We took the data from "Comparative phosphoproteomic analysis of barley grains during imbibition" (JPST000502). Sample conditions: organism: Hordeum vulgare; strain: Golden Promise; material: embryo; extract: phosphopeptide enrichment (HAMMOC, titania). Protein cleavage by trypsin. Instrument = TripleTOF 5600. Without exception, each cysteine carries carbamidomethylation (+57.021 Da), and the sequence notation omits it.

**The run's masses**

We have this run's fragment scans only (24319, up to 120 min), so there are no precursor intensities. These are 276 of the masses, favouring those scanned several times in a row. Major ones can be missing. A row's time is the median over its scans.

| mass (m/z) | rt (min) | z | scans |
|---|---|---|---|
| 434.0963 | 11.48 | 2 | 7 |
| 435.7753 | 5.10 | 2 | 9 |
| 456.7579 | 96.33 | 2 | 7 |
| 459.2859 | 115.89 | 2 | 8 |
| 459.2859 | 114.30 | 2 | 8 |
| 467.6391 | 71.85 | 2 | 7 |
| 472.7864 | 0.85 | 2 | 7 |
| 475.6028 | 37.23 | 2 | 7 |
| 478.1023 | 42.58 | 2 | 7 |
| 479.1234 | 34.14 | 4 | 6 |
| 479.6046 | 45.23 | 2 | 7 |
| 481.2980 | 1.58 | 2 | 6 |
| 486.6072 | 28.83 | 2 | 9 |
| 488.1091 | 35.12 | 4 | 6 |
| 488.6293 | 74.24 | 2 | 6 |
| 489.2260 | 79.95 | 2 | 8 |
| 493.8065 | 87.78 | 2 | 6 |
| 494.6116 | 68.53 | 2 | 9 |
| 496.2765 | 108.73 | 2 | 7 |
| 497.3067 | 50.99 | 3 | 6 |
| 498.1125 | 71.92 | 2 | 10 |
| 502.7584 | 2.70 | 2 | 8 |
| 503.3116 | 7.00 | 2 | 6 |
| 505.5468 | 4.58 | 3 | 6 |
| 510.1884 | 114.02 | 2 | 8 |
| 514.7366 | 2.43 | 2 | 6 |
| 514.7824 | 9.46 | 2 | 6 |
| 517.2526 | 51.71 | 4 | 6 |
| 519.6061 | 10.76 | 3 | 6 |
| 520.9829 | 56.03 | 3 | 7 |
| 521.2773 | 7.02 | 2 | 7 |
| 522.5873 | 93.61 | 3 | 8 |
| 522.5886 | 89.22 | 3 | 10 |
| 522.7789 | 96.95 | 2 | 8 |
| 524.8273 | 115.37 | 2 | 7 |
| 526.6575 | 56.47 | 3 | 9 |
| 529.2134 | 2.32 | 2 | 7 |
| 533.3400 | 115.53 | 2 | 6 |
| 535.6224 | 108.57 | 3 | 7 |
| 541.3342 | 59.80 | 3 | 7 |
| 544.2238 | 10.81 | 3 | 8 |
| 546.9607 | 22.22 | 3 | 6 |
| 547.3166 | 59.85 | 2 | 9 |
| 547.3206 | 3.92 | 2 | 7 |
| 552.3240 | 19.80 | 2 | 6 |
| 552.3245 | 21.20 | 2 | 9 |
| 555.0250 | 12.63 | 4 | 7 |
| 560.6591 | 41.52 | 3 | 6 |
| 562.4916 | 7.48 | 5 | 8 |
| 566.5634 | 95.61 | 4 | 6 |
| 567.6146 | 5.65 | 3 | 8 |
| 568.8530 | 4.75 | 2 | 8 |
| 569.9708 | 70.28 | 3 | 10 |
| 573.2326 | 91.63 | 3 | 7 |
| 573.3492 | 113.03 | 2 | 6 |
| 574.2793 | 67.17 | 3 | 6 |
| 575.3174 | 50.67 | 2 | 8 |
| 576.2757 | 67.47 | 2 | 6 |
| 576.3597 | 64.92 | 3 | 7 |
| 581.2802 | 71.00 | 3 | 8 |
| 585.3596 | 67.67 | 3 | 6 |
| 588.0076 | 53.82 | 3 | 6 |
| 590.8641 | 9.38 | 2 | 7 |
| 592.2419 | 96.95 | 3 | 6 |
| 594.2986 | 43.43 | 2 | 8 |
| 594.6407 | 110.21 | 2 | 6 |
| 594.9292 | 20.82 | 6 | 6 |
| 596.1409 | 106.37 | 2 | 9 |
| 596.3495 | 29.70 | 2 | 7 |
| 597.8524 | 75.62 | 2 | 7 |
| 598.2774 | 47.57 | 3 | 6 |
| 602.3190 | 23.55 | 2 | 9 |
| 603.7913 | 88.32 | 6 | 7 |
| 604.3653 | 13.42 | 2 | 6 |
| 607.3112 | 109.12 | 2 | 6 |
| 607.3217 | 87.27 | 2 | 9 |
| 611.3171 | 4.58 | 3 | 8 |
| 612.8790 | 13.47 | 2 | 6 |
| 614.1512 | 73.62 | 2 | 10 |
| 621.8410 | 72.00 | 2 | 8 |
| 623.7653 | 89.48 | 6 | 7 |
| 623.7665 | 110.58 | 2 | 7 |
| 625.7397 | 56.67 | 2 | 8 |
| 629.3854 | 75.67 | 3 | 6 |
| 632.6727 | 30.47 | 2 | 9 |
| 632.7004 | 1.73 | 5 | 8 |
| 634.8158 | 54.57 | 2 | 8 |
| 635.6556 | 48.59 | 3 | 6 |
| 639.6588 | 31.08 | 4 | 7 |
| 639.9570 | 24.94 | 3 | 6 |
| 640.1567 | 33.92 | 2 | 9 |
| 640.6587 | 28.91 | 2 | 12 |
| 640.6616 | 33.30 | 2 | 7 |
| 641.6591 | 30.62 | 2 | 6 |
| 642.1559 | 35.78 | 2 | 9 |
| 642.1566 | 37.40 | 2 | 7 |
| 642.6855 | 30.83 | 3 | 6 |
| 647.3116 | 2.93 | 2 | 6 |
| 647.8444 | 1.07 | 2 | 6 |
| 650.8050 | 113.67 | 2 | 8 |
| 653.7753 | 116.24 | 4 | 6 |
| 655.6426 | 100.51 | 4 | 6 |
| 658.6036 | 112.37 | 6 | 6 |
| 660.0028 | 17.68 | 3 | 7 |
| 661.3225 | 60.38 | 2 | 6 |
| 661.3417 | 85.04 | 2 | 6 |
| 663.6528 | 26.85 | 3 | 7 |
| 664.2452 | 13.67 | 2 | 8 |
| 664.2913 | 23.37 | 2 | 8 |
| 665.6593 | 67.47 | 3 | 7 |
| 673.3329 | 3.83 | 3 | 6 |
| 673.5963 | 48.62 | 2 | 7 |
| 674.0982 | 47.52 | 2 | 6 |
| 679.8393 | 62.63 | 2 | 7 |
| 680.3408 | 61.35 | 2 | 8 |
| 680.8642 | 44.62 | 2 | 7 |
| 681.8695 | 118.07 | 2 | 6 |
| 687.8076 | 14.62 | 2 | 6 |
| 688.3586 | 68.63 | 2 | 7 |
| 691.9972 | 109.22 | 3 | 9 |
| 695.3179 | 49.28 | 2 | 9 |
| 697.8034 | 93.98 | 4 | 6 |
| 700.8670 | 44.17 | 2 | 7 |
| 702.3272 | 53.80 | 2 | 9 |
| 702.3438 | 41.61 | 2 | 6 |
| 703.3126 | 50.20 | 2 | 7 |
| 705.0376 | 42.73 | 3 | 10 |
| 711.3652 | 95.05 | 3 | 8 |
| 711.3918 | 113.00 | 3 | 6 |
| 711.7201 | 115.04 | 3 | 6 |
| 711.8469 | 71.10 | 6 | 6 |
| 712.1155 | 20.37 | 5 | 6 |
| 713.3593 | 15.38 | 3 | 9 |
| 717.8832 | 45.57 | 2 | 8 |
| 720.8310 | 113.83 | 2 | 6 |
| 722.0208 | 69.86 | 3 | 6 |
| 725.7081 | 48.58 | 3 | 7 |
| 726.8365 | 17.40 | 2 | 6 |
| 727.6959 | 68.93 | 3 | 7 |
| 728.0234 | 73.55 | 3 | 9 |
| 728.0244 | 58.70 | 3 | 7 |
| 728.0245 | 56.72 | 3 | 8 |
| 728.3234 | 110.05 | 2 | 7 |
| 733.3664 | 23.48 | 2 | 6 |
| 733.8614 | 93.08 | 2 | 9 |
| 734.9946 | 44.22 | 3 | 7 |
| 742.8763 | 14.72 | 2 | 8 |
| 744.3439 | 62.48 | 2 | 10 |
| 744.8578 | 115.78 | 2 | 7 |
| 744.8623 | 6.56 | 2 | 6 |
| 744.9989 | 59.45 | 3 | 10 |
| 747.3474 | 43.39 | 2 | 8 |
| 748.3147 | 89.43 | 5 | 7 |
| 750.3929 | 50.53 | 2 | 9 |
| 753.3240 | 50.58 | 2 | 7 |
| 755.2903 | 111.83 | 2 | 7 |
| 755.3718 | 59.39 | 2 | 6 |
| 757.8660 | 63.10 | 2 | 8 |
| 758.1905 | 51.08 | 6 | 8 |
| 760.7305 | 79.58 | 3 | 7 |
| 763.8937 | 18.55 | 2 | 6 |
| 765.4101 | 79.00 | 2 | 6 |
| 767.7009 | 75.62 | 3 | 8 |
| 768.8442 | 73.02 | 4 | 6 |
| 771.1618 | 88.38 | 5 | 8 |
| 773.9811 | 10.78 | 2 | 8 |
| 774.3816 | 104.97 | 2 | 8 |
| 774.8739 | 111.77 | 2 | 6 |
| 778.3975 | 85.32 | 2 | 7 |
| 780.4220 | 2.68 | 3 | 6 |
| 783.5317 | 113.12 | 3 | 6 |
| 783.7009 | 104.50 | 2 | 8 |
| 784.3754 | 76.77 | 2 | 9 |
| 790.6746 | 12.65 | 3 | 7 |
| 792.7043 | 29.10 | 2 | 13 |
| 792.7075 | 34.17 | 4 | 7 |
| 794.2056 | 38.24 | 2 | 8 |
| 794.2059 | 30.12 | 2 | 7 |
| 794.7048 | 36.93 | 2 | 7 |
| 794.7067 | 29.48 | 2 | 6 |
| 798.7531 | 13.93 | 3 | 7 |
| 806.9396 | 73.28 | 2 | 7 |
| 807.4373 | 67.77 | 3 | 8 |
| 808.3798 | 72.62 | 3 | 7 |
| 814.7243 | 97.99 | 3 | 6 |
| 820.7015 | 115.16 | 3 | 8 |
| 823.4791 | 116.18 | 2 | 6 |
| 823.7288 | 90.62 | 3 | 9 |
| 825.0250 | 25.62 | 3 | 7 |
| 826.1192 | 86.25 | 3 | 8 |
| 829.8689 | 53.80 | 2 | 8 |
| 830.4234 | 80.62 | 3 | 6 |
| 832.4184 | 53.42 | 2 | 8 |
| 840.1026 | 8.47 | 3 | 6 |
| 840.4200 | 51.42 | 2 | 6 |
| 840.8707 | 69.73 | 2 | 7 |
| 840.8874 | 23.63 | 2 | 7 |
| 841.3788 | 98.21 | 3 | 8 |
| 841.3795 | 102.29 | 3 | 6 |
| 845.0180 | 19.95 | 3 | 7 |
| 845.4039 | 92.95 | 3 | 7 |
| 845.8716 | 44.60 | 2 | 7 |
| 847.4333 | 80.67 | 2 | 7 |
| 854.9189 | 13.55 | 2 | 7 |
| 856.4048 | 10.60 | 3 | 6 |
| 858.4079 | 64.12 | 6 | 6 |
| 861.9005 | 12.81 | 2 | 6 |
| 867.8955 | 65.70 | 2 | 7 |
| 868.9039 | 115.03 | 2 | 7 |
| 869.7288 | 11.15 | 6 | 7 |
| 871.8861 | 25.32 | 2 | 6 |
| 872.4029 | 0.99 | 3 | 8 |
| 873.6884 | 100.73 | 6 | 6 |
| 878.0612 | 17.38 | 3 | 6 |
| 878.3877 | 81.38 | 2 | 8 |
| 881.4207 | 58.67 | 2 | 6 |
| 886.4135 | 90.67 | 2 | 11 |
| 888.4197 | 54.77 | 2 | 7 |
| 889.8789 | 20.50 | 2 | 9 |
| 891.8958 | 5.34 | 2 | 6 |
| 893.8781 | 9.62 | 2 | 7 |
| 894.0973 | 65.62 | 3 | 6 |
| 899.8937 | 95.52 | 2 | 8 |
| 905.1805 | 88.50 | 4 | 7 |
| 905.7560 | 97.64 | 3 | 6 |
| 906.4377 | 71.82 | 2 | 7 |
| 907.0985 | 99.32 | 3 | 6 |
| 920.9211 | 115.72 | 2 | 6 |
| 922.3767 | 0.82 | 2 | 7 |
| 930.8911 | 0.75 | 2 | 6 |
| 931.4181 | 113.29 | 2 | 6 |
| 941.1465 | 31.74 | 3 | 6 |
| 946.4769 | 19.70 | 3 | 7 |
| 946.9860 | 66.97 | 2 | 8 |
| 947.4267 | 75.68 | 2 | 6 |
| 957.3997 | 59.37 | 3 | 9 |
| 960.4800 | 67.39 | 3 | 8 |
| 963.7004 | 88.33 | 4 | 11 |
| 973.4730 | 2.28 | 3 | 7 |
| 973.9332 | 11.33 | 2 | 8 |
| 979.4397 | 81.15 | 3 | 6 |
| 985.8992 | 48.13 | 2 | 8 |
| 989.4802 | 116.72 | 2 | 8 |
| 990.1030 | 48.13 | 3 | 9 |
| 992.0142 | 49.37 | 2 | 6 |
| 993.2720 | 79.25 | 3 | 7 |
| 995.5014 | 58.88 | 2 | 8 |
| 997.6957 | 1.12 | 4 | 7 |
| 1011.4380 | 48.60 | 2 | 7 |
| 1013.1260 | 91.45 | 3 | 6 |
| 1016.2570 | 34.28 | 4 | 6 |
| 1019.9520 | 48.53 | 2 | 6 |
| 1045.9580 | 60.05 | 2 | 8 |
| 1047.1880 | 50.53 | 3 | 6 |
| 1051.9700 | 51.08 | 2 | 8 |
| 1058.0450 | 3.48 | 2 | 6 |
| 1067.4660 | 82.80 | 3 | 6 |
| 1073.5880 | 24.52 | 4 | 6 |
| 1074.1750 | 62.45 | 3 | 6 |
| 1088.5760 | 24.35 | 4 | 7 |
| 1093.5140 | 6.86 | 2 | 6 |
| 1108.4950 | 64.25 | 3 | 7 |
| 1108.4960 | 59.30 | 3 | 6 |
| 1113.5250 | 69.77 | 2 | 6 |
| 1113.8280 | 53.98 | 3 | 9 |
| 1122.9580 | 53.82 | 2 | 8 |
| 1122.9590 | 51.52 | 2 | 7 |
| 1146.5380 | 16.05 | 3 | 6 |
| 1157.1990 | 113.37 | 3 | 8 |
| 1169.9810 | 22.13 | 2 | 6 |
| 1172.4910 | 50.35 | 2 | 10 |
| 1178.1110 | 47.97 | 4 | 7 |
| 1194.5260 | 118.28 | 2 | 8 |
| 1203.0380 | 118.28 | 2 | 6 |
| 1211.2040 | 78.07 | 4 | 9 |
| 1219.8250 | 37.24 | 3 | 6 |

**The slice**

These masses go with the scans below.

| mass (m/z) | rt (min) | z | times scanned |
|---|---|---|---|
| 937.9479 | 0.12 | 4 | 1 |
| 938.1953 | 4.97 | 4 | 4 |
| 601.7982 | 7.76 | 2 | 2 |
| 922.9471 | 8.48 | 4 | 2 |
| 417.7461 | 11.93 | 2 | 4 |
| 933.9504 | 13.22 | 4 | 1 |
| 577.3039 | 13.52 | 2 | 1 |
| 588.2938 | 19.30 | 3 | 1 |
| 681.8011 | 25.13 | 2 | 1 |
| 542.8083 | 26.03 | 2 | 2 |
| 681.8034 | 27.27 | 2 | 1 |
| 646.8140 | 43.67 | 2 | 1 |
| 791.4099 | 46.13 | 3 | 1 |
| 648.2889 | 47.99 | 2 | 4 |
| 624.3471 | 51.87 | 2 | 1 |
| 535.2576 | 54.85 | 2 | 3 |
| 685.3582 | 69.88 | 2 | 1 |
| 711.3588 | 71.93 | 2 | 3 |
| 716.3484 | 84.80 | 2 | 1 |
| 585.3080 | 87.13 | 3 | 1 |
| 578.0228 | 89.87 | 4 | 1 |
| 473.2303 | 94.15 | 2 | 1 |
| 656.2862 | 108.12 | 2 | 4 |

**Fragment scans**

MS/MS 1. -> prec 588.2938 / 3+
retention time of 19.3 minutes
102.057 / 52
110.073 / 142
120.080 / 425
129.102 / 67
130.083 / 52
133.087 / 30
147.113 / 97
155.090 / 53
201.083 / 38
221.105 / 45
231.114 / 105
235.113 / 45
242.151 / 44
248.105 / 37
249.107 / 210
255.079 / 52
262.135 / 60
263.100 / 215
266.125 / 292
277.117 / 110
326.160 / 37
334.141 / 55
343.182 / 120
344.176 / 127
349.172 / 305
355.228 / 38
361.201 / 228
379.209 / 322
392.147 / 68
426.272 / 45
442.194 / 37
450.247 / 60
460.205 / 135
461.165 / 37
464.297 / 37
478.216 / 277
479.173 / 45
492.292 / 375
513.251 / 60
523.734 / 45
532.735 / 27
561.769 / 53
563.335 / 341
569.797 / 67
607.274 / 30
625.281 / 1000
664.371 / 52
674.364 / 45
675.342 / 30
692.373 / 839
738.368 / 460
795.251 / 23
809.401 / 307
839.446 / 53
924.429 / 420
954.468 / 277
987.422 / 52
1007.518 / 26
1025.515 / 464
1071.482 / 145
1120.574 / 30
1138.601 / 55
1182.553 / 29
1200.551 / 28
Explained peaks: 147.113 y1 +K, 262.135 y2 +D, 349.172 y3 +S, 478.216 y4 +E, 625.281 y5 +F, 738.368 y6 +L, 809.401 y7 +A, 924.429 y8 +D, 1071.482 y9 +F, 1200.551 y10 +E, 266.125 b2 +HQ, 379.209 b3 +L, 492.292 b4 +L, 563.335 b5 +A, 692.373 b6 +E, 839.446 b7 +F, 954.468 b8 +D, 1025.515 b9 +A, 513.251 b9++, 1138.601 b10 +L, 569.797 b10++, 129.102 y1-H2O, 460.205 y4-H2O, 607.274 y5-H2O, 361.201 b3-H2O, 674.364 b6-H2O, 675.342 b6-NH3, 1120.574 b10-H2O, 464.297 a4, 242.151 internal-QL, 277.117 internal-EF, 334.141 internal-FDA, 392.147 internal-EFD, 426.272 internal-QLLA, 110.073 H immonium, 120.080 F immonium
Candidate peptides: {"HQLLAEFDALFESDK": "confident, 99%"}

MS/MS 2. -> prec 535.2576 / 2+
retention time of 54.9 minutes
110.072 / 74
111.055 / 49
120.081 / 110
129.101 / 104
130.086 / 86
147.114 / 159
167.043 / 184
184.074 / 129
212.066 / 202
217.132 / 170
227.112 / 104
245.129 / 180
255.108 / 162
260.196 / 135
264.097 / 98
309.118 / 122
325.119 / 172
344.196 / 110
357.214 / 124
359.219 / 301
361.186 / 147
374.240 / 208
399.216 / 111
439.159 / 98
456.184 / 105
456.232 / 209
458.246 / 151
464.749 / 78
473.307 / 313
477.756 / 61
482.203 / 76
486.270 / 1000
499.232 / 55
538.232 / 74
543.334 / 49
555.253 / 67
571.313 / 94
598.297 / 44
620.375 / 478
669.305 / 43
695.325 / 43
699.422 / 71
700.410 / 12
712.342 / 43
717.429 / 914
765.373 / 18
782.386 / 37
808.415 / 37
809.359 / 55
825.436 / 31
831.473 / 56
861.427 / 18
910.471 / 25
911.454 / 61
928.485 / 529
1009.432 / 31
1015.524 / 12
Explained peaks: 147.114 y1 +K, 260.196 y2 +L, 374.240 y3 +N, 473.307 y4 +V, 620.375 y5 +F, 717.429 y6 +P, 359.219 y6++, 831.473 y7 +N, 129.101 y1-H2O, 130.086 y1-NH3, 357.214 y3-NH3, 700.410 y6-NH3, 255.108 b3-H3PO4, 499.232 b5-H3PO4, 598.297 b6-H3PO4, 712.342 b7-H3PO4, 486.270 parent-H3PO4++, 217.132 internal-PF-CO, 245.129 internal-PF, 344.196 internal-PFV, 361.186 internal-FVN, 120.081 F immonium
Candidate peptides: {"AS(ph)NPFVNLK": "confident, 99%"}

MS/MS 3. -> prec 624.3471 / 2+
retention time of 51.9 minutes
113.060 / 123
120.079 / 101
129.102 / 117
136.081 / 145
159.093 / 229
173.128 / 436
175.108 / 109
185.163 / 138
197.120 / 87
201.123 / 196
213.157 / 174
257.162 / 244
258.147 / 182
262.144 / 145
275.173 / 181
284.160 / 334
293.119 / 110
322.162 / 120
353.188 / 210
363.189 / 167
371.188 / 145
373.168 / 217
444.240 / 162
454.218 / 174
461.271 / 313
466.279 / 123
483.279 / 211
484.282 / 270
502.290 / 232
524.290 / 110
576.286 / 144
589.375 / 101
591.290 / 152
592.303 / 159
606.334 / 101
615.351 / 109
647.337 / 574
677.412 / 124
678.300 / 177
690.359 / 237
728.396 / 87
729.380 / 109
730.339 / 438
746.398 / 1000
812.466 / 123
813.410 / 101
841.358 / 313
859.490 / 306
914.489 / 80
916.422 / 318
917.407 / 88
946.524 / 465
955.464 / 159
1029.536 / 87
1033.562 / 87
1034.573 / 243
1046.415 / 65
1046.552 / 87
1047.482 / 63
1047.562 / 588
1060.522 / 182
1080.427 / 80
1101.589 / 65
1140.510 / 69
Explained peaks: 275.173 y2 +QK, 461.271 y4 +SV, 647.337 y6 +AD, 746.398 y7 +V, 859.490 y8 +I, 946.524 y9 +S, 1047.562 y10 +T, 524.290 y10++, 201.123 b2 +SL, 502.290 b5 +TSI, 1101.589 b11, 129.102 y1-H2O, 257.162 y2-H2O, 258.147 y2-NH3, 444.240 y4-NH3, 728.396 y7-H2O, 729.380 y7-NH3, 284.160 b3-H2O, 371.188 b4-H2O, 484.282 b5-H2O, 173.128 a2, 615.351 parent-H2O++
Candidate peptides: {"SLTSIVADSVQK": "confident, 99%"}

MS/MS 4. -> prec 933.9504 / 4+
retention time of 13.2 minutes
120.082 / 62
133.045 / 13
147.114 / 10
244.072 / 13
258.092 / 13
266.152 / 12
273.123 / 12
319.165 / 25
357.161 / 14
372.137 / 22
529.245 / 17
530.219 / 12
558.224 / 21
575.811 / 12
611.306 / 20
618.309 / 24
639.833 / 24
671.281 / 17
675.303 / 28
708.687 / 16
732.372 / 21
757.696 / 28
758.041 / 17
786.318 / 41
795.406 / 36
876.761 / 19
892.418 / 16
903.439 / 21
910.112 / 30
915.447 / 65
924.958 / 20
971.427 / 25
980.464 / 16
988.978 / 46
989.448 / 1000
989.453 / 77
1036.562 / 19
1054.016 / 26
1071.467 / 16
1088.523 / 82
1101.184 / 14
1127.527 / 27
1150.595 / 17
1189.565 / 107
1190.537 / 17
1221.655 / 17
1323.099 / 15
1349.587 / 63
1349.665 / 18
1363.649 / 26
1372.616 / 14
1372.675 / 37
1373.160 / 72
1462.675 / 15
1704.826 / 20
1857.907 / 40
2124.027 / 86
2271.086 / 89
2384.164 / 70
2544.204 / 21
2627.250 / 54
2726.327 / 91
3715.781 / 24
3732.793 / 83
Explained peaks: 147.114 y1 +K, 319.165 y3 +DG, 732.372 y6 +NWL, 989.453 y8 +PC, 1088.523 y9 +V, 1189.565 y10 +T, 1349.587 y11 +C, 675.303 y11++, 1462.675 y12 +I, 1036.562 b10, 1150.595 b11 +N, 575.811 b11++, 1221.655 b12 +A, 639.833 b13++ +G, 1704.826 b17, 924.958 b19++ +GS, 988.978 b20++ +Q, 2124.027 b21 +F, 708.687 b21+++, 2271.086 b22 +F, 757.696 b22+++, 2384.164 b23 +I, 795.406 b23+++, 2544.204 b24 +C, 1372.675 b26++ +TV, 915.447 b26+++, 1101.184 b30+++, 971.427 y8-H2O, 980.464 b20-NH3++, 1054.016 b21-NH3++, 1127.527 b22-NH3++, 2627.250 b25-H2O, 2726.327 b26-H2O, 1363.649 b26-H2O++, 3732.793 parent, 258.092 internal-PC, 357.161 internal-VPC, 372.137 internal-PCN, 120.082 F immonium
Candidate peptides: {"HTKPGILSMANAGPNTNGSQFFICTVPCNWLDGK": "confident, 99%"}

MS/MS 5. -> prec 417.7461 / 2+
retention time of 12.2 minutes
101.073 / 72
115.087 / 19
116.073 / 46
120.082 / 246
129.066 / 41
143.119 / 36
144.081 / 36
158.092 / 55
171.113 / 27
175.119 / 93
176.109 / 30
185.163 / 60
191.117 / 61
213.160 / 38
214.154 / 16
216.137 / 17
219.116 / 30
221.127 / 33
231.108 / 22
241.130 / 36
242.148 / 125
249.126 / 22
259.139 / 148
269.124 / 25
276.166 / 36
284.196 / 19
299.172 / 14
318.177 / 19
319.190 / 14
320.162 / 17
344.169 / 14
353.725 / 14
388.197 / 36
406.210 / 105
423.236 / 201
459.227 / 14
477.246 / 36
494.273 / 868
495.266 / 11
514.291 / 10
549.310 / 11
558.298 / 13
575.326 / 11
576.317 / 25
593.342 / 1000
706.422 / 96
Explained peaks: 175.119 y1 +R, 276.166 y2 +T, 423.236 y3 +F, 494.273 y4 +A, 593.342 y5 +V, 706.422 y6 +I, 129.066 b2 +GA, 242.148 b3 +I, 158.092 y1-NH3, 259.139 y2-NH3, 406.210 y3-NH3, 477.246 y4-NH3, 575.326 y5-H2O, 576.317 y5-NH3, 214.154 a3, 143.119 internal-VA-CO, 171.113 internal-VA, 185.163 internal-IV-CO, 213.160 internal-IV, 221.127 internal-FT-CO, 249.126 internal-FT, 284.196 internal-AIV, 320.162 internal-AFT, 120.082 F immonium
Candidate peptides: {"GAIVAFTR": "confident, 99%"}

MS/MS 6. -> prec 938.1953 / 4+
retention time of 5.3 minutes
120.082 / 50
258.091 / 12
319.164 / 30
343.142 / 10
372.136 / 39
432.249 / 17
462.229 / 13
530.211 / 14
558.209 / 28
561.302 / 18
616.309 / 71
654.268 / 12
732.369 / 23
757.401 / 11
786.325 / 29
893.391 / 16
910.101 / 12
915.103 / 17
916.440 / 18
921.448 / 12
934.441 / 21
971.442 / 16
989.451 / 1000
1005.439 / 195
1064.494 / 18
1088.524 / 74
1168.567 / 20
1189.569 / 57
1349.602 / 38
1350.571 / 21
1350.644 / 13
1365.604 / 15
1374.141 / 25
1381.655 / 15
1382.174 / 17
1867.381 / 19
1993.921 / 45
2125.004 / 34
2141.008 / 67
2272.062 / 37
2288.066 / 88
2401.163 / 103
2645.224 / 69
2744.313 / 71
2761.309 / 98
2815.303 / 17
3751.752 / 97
Compared with scan 4, this peptide measures about 16.98 Da heavier. Recurring here: that scan's y3, y6, y8, y9, y10 and y11. Shifted by that mass: scan 4's b21 to 2141.008, b22 to 2288.066, b23 to 2401.163.
Explained peaks: 319.164 y3 +DGK, 432.249 y4 +L, 732.369 y6 +NW, 989.451 y8 +PC, 1088.524 y9 +V, 1189.569 y10 +T, 1349.602 y11 +C, 2141.008 b21, 2288.066 b22 +F, 2401.163 b23 +I, 2761.309 b26 +CTV, 971.442 y8-H2O, 934.441 y15-NH3++, 2645.224 b25-NH3, 2744.313 b26-NH3, 258.091 internal-PC, 372.136 internal-PCN, 786.325 internal-PCNWLD, 120.082 F immonium
Candidate peptides: {"HTKPGILSM(ox)ANAGPNTN(deam)GSQFFICTVPCNWLDGK": "tentative, 55%", "HTKPGILSM(ox)ANAGPN(deam)TNGSQFFICTVPCNWLDGK": "doubtful, 10%", "HTKPGILSM(ox)AN(deam)AGPNTNGSQFFICTVPCNWLDGK": "doubtful, 10%", "HTKP(ox)GILSMANAGPN(deam)TNGSQFFICTVPCNWLDGK": "doubtful, 5%", "other": "doubtful, 20%"}

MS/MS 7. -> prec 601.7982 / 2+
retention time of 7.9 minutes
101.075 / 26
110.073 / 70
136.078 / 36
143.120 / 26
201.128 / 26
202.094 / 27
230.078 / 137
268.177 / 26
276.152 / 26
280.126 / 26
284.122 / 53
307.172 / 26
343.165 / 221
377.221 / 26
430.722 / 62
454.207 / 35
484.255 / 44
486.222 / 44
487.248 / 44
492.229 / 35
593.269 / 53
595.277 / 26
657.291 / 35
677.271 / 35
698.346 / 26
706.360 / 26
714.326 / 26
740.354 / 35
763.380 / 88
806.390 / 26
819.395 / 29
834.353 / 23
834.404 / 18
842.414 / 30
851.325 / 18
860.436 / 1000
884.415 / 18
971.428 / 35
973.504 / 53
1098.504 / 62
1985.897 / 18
Explained peaks: 276.152 y2 +EK, 492.229 y4 +DT, 593.269 y5 +T, 706.360 y6 +L, 763.380 y7 +G, 860.436 y8 +P, 430.722 y8++, 973.504 y9 +L, 230.078 b2 +ND, 343.165 b3 +L, 842.414 y8-H2O
Candidate peptides: {"NDLPGLTDTEK": "confident, 99%"}

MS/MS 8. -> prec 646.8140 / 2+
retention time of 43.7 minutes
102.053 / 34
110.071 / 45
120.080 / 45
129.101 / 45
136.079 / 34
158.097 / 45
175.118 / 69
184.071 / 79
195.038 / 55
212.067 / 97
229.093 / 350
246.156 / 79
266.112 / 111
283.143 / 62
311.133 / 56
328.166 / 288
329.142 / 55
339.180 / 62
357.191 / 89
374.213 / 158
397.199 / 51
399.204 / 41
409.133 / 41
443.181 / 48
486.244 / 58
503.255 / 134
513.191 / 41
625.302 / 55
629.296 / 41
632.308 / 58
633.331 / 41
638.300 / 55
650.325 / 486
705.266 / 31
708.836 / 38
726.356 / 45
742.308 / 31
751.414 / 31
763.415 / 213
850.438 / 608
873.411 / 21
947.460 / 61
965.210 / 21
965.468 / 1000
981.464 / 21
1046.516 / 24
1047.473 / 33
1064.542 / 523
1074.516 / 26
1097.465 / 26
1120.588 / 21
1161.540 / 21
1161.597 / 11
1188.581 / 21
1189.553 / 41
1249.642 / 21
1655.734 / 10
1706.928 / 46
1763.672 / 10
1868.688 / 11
Explained peaks: 175.118 y1 +R, 246.156 y2 +A, 374.213 y3 +Q, 503.255 y4 +E, 650.325 y5 +F, 763.415 y6 +I, 850.438 y7 +S, 965.468 y8 +D, 1064.542 y9 +V, 229.093 b2 +NN, 328.166 b3 +V, 443.181 b4 +D, 1047.473 b9, 357.191 y3-NH3, 632.308 y5-H2O, 947.460 y8-H2O, 1046.516 y9-H2O, 1161.540 y10-NH3, 212.067 b2-NH3, 311.133 b3-NH3, 513.191 b5-NH3, 625.302 b6-H2O, 638.300 parent-NH3++, 120.080 F immonium
Candidate peptides: {"NNVDSIFEQAR": "confident, 99%"}

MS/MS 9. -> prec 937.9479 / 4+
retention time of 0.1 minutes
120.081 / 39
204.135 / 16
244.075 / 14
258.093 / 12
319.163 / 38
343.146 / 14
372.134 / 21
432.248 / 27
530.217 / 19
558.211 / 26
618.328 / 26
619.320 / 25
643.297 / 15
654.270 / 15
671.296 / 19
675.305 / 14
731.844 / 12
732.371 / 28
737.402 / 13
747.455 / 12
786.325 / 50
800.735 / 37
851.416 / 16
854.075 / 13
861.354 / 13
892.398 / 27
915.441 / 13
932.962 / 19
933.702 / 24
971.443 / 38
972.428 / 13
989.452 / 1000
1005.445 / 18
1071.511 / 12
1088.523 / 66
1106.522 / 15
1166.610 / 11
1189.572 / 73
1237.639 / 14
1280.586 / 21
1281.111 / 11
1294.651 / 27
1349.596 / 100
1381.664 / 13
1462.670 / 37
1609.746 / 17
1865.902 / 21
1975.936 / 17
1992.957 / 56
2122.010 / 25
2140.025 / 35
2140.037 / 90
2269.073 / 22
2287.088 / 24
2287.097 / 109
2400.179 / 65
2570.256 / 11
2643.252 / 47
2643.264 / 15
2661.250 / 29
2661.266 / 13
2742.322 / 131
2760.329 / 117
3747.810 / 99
Compared with scan 4, the neutral mass is about 15.99 Da heavier. Shared peaks include that scan's y3, y6, y8, y9, y10, y11, y11++ and y12. Shifted by that mass, divided by the ion's charge: that scan's b11 to 1166.610, b12 to 1237.639, b19++ to 932.962, b21 to 2140.025, b22 to 2287.097.
Explained peaks: 204.135 y2 +GK, 319.163 y3 +D, 432.248 y4 +L, 618.328 y5 +W, 732.371 y6 +N, 892.398 y7 +C, 989.452 y8 +P, 1088.523 y9 +V, 1189.572 y10 +T, 1349.596 y11 +C, 675.305 y11++, 1462.670 y12 +I, 731.844 y12++, 1609.746 y13 +F, 747.455 b7, 1166.610 b11, 1237.639 b12 +A, 619.320 b12++, 1294.651 b13 +G, 932.962 b19++, 1992.957 b20 +Q, 2140.025 b21 +F, 2287.097 b22 +F, 2400.179 b23 +I, 800.735 b23+++, 854.075 b24+++ +C, 2661.250 b25 +T, 2760.329 b26 +V, 1106.522 b30+++, 971.443 y8-H2O, 972.428 y8-NH3, 1071.511 y9-NH3, 1975.936 b20-NH3, 2122.010 b21-H2O, 2269.073 b22-H2O, 2643.252 b25-H2O, 2742.322 b26-H2O, 933.702 parent-NH3++++, 258.093 internal-PC, 372.134 internal-PCN, 558.211 internal-PCNW, 671.296 internal-PCNWL, 786.325 internal-PCNWLD, 120.081 F immonium
Candidate peptides: {"HTKPGILSM(ox)ANAGPNTNGSQFFICTVPCNWLDGK": "confident, 99%"}

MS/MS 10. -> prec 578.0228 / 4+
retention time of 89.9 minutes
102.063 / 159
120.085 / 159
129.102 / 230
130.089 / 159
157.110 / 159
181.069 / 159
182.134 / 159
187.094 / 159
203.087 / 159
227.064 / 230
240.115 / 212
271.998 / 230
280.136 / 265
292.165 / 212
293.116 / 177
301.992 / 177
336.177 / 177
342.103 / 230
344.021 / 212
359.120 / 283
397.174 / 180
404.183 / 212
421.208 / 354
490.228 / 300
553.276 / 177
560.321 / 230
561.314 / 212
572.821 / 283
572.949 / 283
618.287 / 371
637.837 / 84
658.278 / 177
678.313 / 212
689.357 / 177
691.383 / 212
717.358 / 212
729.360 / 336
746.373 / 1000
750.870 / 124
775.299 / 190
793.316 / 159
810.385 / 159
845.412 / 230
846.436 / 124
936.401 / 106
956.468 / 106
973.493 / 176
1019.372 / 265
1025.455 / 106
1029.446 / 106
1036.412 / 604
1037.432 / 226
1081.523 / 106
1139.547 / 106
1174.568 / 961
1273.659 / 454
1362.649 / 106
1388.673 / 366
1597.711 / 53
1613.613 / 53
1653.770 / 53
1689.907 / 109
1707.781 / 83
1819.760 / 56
Explained peaks: 560.321 y4, 689.357 y5 +E, 746.373 y6 +G, 973.493 y8 +QV, 1174.568 y10 +SN, 1273.659 y11 +V, 1388.673 y12 +D, 292.165 b2 +KY, 421.208 b3 +E, 678.313 b5 +QE, 397.174 b6++ +D, 1036.412 b8 +QD, 129.102 y1-H2O, 336.177 y5-H2O++, 729.360 y6-NH3, 956.468 y8-NH3, 404.183 b3-NH3, 359.120 internal-DQD
Candidate peptides: {"KYEQEDQDVSNQVGEQERK": "confident, 99%"}

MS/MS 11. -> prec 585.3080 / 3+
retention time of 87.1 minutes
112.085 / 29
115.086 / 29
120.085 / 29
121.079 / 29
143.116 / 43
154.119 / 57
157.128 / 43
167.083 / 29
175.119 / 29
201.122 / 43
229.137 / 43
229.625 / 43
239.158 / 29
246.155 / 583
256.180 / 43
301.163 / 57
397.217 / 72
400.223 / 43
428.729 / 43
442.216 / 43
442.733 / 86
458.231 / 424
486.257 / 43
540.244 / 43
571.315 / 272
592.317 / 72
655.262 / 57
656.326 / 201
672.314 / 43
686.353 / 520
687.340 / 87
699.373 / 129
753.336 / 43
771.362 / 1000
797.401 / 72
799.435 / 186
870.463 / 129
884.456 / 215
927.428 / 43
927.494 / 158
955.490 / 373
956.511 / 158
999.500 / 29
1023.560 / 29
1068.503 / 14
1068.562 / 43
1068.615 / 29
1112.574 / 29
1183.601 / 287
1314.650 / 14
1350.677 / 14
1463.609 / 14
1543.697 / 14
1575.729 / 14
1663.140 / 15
Explained peaks: 175.119 y1 +R, 246.155 y2 +A, 458.231 y4 +PD, 229.625 y4++, 571.315 y5 +I, 686.353 y6 +D, 799.435 y7 +L, 400.223 y7++, 870.463 y8 +A, 256.180 b2 +VR, 656.326 b6, 771.362 b7 +D, 884.456 b8 +L, 442.733 b8++, 955.490 b9 +A, 1068.562 b10 +L, 1183.601 b11 +D, 927.494 a9
Candidate peptides: {"VRDGLDDLALDIPDAR": "confident, 99%"}

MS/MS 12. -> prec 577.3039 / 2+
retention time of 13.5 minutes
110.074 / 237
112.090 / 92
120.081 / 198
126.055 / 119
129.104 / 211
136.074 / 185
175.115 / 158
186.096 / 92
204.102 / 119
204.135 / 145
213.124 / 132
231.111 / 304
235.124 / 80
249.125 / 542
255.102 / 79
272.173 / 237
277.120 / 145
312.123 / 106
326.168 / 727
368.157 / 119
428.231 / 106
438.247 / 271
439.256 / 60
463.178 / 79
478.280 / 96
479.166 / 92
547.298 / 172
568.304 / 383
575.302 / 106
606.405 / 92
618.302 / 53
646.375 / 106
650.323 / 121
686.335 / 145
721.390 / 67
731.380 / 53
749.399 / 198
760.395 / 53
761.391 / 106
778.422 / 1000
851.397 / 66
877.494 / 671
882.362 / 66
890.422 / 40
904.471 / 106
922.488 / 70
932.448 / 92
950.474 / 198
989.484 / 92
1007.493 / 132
Explained peaks: 204.135 y2 +GK, 721.390 y6, 778.422 y7 +G, 877.494 y8 +V, 439.256 y8++, 277.120 b2 +EF, 851.397 b7, 950.474 b8 +V, 1007.493 b9 +G, 761.391 y7-NH3, 686.335 b6-H2O, 932.448 b8-H2O, 989.484 b9-H2O, 249.125 a2, 568.304 parent-H2O++, 120.081 F immonium
Candidate peptides: {"EFVGDRFVGK": "confident, 99%"}

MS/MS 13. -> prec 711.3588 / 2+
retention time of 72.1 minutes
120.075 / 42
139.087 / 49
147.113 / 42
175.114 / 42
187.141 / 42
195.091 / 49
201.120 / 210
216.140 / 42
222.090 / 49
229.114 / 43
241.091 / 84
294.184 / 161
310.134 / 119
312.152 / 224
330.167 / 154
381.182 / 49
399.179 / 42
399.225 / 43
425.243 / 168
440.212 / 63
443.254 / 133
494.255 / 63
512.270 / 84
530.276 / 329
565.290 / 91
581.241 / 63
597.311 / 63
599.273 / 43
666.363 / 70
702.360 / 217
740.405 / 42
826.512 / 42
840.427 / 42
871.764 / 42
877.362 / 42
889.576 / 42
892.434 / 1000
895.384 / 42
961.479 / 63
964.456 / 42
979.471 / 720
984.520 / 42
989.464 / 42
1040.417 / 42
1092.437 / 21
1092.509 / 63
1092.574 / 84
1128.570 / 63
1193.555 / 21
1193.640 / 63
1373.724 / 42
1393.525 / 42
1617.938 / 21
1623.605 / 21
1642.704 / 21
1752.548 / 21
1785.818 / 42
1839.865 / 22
Explained peaks: 147.113 y1 +K, 294.184 y2 +F, 494.255 y4 +AE, 565.290 y5 +A, 892.434 y8 +PET, 979.471 y9 +S, 1092.574 y10 +L, 597.311 y11++ +T, 229.114 b2 +DL, 330.167 b3 +T, 443.254 b4 +L, 530.276 b5 +S, 961.479 y9-H2O, 312.152 b3-H2O, 425.243 b4-H2O, 512.270 b5-H2O, 201.120 a2, 702.360 parent-H2O++, 399.225 internal-TLSP
Candidate peptides: {"DLTLSPETAAEFK": "confident, 99%"}

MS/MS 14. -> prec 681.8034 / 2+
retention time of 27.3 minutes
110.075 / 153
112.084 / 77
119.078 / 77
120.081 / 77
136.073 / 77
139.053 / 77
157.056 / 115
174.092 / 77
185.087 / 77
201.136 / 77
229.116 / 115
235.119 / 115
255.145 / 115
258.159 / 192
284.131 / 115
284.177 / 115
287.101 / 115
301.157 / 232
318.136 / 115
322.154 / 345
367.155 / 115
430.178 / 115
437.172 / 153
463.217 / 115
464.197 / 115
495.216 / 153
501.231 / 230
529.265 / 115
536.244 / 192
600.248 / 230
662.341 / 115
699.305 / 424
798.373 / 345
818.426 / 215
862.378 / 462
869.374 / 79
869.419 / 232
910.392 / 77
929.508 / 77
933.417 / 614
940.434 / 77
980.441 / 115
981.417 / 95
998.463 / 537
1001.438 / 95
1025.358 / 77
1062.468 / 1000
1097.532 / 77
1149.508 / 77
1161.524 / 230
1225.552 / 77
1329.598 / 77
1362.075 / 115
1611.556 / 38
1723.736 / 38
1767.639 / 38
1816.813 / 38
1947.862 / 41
Explained peaks: 322.154 y2 +M(ox)R, 600.248 y4 +YD, 699.305 y5 +V, 862.378 y6 +Y, 933.417 y7 +A, 1062.468 y8 +E, 1161.524 y9 +V, 501.231 b5, 258.159 y2-CH4SO, 536.244 y4-CH4SO, 869.419 y7-CH4SO, 998.463 y8-CH4SO, 1097.532 y9-CH4SO, 463.217 internal-VEAY, 136.073 Y immonium
Candidate peptides: {"NSVEAYVYDM(ox)R": "confident, 99%"}

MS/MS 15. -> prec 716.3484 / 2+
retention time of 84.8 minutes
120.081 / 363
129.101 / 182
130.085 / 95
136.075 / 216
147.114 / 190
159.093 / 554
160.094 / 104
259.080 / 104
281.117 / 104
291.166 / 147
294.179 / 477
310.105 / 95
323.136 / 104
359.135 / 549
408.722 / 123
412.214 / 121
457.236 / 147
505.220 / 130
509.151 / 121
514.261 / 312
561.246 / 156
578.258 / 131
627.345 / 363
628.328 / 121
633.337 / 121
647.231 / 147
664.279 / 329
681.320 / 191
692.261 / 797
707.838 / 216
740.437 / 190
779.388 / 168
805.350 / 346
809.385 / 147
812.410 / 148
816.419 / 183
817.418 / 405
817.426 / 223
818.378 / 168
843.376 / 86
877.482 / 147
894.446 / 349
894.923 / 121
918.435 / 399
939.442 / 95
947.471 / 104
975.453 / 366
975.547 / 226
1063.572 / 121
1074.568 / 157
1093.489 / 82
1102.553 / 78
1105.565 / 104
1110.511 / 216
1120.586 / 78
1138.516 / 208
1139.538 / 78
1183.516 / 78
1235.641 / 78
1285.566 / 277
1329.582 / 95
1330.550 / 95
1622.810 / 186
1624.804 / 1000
Explained peaks: 147.114 y1 +K, 294.179 y2 +F, 457.236 y3 +Y, 514.261 y4 +G, 627.345 y5 +L, 740.437 y6 +L, 877.482 y7 +H, 1120.586 y9 +EN, 692.261 b6, 805.350 b7 +L, 918.435 b8 +L, 975.453 b9 +G, 1138.516 b10 +Y, 1285.566 b11 +F, 129.101 y1-H2O, 130.085 y1-NH3, 1102.553 y9-H2O, 561.246 b10-NH3++, 707.838 parent-NH3++, 120.081 F immonium, 136.075 Y immonium
Candidate peptides: {"(pyro)-QAEENHLLGYFK": "confident, 99%"}

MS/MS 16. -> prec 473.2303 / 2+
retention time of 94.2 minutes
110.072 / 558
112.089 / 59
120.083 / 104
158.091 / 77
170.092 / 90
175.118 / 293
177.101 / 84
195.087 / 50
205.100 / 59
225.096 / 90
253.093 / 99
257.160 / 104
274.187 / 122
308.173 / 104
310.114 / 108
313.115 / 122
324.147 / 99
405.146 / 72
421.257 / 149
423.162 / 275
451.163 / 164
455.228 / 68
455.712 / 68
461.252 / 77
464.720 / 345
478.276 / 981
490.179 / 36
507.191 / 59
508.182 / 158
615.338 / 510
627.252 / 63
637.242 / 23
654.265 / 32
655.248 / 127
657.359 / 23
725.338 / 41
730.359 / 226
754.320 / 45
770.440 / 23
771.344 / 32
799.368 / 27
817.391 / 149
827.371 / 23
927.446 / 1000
Explained peaks: 175.118 y1 +R, 274.187 y2 +V, 421.257 y3 +F, 478.276 y4 +G, 615.338 y5 +H, 308.173 y5++, 730.359 y6 +D, 817.391 y7 +S, 771.344 b7, 158.091 y1-NH3, 257.160 y2-NH3, 461.252 y4-NH3, 313.115 b3-H2O, 451.163 b4-NH3, 507.191 b5-H2O, 508.182 b5-NH3, 654.265 b6-H2O, 655.248 b6-NH3, 754.320 b7-NH3, 464.720 parent-NH3++, 195.087 internal-HG, 253.093 internal-DH, 310.114 internal-DHG, 110.072 H immonium, 120.083 F immonium
Candidate peptides: {"QSDHGFVR": "confident, 99%"}

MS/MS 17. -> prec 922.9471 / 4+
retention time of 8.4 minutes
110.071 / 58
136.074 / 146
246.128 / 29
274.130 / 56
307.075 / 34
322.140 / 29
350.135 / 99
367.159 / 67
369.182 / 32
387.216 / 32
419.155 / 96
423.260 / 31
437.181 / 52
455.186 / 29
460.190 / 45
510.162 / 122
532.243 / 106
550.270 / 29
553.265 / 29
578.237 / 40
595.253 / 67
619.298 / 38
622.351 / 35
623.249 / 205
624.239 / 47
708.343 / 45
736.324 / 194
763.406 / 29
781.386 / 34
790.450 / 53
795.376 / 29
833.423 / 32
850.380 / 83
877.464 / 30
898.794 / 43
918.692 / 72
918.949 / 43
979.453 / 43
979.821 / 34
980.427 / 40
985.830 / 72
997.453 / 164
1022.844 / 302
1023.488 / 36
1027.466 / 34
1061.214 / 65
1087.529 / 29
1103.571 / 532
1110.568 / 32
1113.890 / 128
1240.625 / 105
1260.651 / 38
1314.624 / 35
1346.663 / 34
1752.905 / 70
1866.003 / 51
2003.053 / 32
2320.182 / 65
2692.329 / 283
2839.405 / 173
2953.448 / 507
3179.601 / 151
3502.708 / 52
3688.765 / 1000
Explained peaks: 423.260 y3 +YLK, 622.351 y5 +AQ, 790.450 y7 +PA, 877.464 y8 +S, 1103.571 y10 +PE, 1240.625 y11 +H, 833.423 y16++, 1752.905 y17 +S, 1866.003 y18 +I, 2003.053 y19 +H, 2320.182 y22 +TTD, 1260.651 y24++ +SI, 2692.329 y26 +GD, 1346.663 y26++, 2839.405 y27 +F, 2953.448 y28 +N, 1022.844 y29+++ +L, 3179.601 y30 +L, 1113.890 y31+++ +C, 3502.708 y32 +Y, 350.135 b3 +DAY, 510.162 b4 +C, 623.249 b5 +L, 736.324 b6 +L, 850.380 b7 +N, 997.453 b8 +F, 387.216 y7-NH3++, 979.453 b8-H2O, 980.427 b8-NH3, 322.140 a3, 595.253 a5, 708.343 a6, 918.692 parent-NH3++++, 3688.765 parent, 455.186 internal-TTDH, 550.270 internal-YCLL, 553.265 internal-PESPAA, 110.071 H immonium, 136.074 Y immonium, 918.949 parent-NH3++++ 13C
Candidate peptides: {"DAYCLLNFGDSITTDHISPAGSIHPESPAAQYLK": "confident, 99%"}

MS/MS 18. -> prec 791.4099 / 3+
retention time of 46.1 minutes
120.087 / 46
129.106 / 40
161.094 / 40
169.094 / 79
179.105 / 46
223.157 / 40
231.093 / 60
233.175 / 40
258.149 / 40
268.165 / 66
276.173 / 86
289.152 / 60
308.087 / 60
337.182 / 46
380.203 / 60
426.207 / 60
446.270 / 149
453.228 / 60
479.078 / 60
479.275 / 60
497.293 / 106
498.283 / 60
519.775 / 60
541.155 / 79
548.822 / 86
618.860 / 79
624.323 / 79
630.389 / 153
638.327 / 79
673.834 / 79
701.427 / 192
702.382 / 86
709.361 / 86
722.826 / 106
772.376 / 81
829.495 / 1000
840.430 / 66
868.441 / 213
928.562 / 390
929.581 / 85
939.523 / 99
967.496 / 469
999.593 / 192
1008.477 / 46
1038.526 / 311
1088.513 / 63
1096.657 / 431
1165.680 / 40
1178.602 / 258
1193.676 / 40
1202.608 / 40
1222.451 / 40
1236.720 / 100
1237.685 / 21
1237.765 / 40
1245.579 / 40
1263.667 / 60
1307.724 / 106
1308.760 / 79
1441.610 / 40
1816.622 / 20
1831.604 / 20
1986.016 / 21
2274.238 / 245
Explained peaks: 446.270 y4, 630.389 y6 +AL, 701.427 y7 +A, 829.495 y9 +GA, 928.562 y10 +V, 999.593 y11 +A, 1096.657 y12 +P, 548.822 y12++, 1263.667 y13 +S(ph), 868.441 b8, 967.496 b9 +V, 1038.526 b10 +A, 519.775 b10++, 722.826 b14++, 772.376 b15++ +V, 1165.680 y13-H3PO4, 1236.720 y14-H3PO4, 618.860 y14-H3PO4++, 1307.724 y15-H3PO4, 479.275 b4-H2O, 426.207 b8-NH3++, 1178.602 b12-H3PO4, 638.327 b13-H3PO4++, 673.834 b14-H3PO4++, 840.430 a8, 268.165 internal-PAV
Candidate peptides: {"RKPDENGAVAAS(ph)PAVGAAALGLTR": "fairly confident, 90%"}

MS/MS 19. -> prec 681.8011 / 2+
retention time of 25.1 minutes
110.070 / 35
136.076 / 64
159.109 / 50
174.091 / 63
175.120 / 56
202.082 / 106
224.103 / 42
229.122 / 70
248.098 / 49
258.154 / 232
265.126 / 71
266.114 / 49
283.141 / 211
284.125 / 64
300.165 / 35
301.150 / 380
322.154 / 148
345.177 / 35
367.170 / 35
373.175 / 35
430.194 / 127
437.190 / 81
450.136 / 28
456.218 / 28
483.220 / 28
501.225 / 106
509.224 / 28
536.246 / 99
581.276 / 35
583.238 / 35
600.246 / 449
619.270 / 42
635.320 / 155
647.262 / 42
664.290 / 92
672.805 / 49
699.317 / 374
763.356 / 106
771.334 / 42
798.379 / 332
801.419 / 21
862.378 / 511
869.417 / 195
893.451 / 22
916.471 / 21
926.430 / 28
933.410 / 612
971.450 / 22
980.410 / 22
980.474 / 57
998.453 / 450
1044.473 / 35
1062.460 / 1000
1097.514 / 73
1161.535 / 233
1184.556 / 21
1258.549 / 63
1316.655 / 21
The same precursor as scan 14, but 2 min earlier. Shared peaks include that scan's b5, y2, y4, y5, y6, y7, y8 and y9.
Explained peaks: 175.120 y1 +R, 322.154 y2 +M(ox), 600.246 y4 +YD, 699.317 y5 +V, 862.378 y6 +Y, 933.410 y7 +A, 1062.460 y8 +E, 1161.535 y9 +V, 581.276 y9++, 202.082 b2 +NS, 301.150 b3 +V, 430.194 b4 +E, 501.225 b5 +A, 664.290 b6 +Y, 763.356 b7 +V, 926.430 b8 +Y, 258.154 y2-CH4SO, 536.246 y4-CH4SO, 635.320 y5-CH4SO, 798.379 y6-CH4SO, 869.417 y7-CH4SO, 1184.556 y10-CH4SO, 283.141 b3-H2O, 284.125 b3-NH3, 483.220 b5-H2O, 647.262 b6-NH3, 672.805 parent-H2O++, 136.076 Y immonium
Candidate peptides: {"NSVEAYVYDM(ox)R": "confident, 99%"}

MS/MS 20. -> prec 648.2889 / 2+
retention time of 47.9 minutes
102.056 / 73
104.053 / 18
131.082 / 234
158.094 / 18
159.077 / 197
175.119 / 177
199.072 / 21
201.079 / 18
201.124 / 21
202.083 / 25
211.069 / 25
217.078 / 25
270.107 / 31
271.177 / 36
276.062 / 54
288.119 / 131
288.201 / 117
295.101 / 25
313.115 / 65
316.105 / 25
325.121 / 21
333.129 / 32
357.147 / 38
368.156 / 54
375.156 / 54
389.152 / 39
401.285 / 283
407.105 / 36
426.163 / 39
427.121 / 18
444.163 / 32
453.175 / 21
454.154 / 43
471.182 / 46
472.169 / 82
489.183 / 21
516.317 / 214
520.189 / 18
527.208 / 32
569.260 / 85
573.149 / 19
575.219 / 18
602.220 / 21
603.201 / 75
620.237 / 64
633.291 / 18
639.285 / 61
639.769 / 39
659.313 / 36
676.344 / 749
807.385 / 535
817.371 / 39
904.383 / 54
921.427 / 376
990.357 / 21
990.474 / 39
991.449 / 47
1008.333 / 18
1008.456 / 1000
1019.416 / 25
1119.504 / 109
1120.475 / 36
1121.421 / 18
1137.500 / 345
Explained peaks: 175.119 y1 +R, 288.201 y2 +L, 401.285 y3 +L, 516.317 y4 +D, 676.344 y5 +C, 807.385 y6 +M, 921.427 y7 +N, 1008.456 y8 +S, 1137.500 y9 +E, 569.260 y9++, 159.077 b2 +SA, 288.119 b3 +E, 375.156 b4 +S, 620.237 b6 +NM, 158.094 y1-NH3, 271.177 y2-NH3, 659.313 y5-NH3, 991.449 y8-NH3, 1119.504 y9-H2O, 1120.475 y9-NH3, 270.107 b3-H2O, 357.147 b4-H2O, 471.182 b5-H2O, 472.169 b5-NH3, 602.220 b6-H2O, 603.201 b6-NH3, 990.357 b9-H2O, 131.082 a2, 639.285 parent-H2O++, 639.769 parent-NH3++, 202.083 internal-SN, 389.152 internal-CDL, 407.105 internal-MCD, 520.189 internal-MCDL, 102.056 E immonium, 104.053 M immonium
Candidate peptides: {"SAESNMCDLLR": "confident, 99%"}

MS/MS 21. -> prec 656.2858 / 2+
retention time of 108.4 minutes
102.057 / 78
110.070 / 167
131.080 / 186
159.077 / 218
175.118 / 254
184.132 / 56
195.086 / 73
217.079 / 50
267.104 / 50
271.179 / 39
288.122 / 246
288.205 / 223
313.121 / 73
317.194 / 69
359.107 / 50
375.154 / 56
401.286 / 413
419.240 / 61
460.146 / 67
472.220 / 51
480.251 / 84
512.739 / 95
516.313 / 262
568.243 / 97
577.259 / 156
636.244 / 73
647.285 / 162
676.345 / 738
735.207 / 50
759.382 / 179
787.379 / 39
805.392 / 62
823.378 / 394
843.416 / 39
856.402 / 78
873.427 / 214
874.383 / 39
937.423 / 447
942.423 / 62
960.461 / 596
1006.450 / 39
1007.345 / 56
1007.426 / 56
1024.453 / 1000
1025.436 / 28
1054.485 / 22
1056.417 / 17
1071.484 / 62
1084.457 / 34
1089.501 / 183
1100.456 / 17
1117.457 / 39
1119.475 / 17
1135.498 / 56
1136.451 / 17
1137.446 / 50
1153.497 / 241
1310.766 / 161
Relative to scan 20, this peptide measures about 15.99 Da heavier. Shared peaks include scan 20's b2, b3, b4, y1, y2, y3, y4 and y5. Moved by the same mass, divided by the ion's charge: that scan's y6 to 823.378, y7 to 937.423, y8 to 1024.453, y9 to 1153.497, y9++ to 577.259.
Explained peaks: 175.118 y1 +R, 288.205 y2 +L, 401.286 y3 +L, 516.313 y4 +D, 676.345 y5 +C, 823.378 y6 +M(ox), 937.423 y7 +N, 1024.453 y8 +S, 512.739 y8++, 1153.497 y9 +E, 577.259 y9++, 159.077 b2 +SA, 288.122 b3 +E, 375.154 b4 +S, 1137.446 b10, 271.179 y2-NH3, 759.382 y6-CH4SO, 873.427 y7-CH4SO, 960.461 y8-CH4SO, 1006.450 y8-H2O, 1007.426 y8-NH3, 1089.501 y9-CH4SO, 1135.498 y9-H2O, 1136.451 y9-NH3, 568.243 y9-H2O++, 1007.345 b9-NH3, 131.080 a2, 647.285 parent-H2O++
Candidate peptides: {"SAESNM(ox)CDLLR": "confident, 99%"}

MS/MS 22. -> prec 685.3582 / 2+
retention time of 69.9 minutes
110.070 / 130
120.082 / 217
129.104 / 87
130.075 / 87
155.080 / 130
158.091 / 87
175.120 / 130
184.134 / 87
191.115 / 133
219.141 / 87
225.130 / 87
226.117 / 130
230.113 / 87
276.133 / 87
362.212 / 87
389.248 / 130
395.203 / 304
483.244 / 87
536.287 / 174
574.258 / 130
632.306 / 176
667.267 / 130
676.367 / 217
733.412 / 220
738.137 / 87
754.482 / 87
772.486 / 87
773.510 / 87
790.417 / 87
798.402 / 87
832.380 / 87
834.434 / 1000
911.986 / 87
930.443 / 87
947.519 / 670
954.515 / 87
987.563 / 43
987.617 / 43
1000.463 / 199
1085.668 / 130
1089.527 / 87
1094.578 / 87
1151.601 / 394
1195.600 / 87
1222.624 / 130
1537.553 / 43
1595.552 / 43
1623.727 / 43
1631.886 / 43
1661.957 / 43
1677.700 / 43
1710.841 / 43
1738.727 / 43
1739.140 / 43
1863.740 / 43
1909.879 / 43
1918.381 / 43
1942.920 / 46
Explained peaks: 175.120 y1 +R, 389.248 y3 +TI, 834.434 y7, 947.519 y8 +L, 1094.578 y9 +F, 1151.601 y10 +G, 1222.624 y11 +A, 276.133 b3 +FAG, 536.287 b5 +FL, 1195.600 b11, 158.091 y1-NH3, 191.115 a2, 676.367 parent-H2O++, 120.082 F immonium
Candidate peptides: {"FAGFLTTNETIR": "confident, 99%"}

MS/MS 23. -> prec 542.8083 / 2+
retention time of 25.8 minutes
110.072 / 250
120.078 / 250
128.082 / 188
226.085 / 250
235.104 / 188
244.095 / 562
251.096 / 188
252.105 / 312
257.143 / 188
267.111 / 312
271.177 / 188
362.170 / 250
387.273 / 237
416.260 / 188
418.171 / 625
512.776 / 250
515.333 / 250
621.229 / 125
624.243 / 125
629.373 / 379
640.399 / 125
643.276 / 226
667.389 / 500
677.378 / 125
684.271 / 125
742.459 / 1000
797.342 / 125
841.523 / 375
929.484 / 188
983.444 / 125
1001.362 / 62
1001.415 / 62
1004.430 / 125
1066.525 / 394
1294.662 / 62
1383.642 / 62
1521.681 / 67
Explained peaks: 416.260 y3 +IQR, 515.333 y4 +V, 629.373 y5 +N, 742.459 y6 +L, 841.523 y7 +V, 244.095 b2 +DQ, 226.085 b2-H2O
Candidate peptides: {"DQVLNVIQR": "confident, 99%"}

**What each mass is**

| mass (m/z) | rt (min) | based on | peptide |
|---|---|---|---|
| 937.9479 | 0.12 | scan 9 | HTKPGILSM(ox)ANAGPNTNGSQFFICTVPCNWLDGK |
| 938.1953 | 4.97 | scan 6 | HTKPGILSM(ox)ANAGPNTN(deam)GSQFFICTVPCNWLDGK (uncertain) |
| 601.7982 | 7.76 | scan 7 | NDLPGLTDTEK |
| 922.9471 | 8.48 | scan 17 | DAYCLLNFGDSITTDHISPAGSIHPESPAAQYLK |
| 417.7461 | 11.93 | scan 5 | GAIVAFTR |
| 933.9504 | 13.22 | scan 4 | HTKPGILSMANAGPNTNGSQFFICTVPCNWLDGK |
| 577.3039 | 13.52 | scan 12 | EFVGDRFVGK |
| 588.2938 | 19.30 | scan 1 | HQLLAEFDALFESDK |
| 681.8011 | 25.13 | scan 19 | NSVEAYVYDM(ox)R |
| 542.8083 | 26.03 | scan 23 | DQVLNVIQR |
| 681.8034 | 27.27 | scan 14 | NSVEAYVYDM(ox)R |
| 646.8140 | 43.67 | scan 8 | NNVDSIFEQAR |
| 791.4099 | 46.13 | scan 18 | RKPDENGAVAAS(ph)PAVGAAALGLTR |
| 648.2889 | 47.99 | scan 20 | SAESNMCDLLR |
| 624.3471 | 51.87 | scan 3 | SLTSIVADSVQK |
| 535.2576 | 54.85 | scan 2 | AS(ph)NPFVNLK |
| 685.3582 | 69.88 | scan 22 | FAGFLTTNETIR |
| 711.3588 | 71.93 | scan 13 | DLTLSPETAAEFK |
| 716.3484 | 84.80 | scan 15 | (pyro)-QAEENHLLGYFK |
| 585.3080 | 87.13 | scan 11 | VRDGLDDLALDIPDAR |
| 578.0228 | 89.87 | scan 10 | KYEQEDQDVSNQVGEQERK |
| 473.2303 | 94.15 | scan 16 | QSDHGFVR |
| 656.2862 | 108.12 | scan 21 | SAESNM(ox)CDLLR |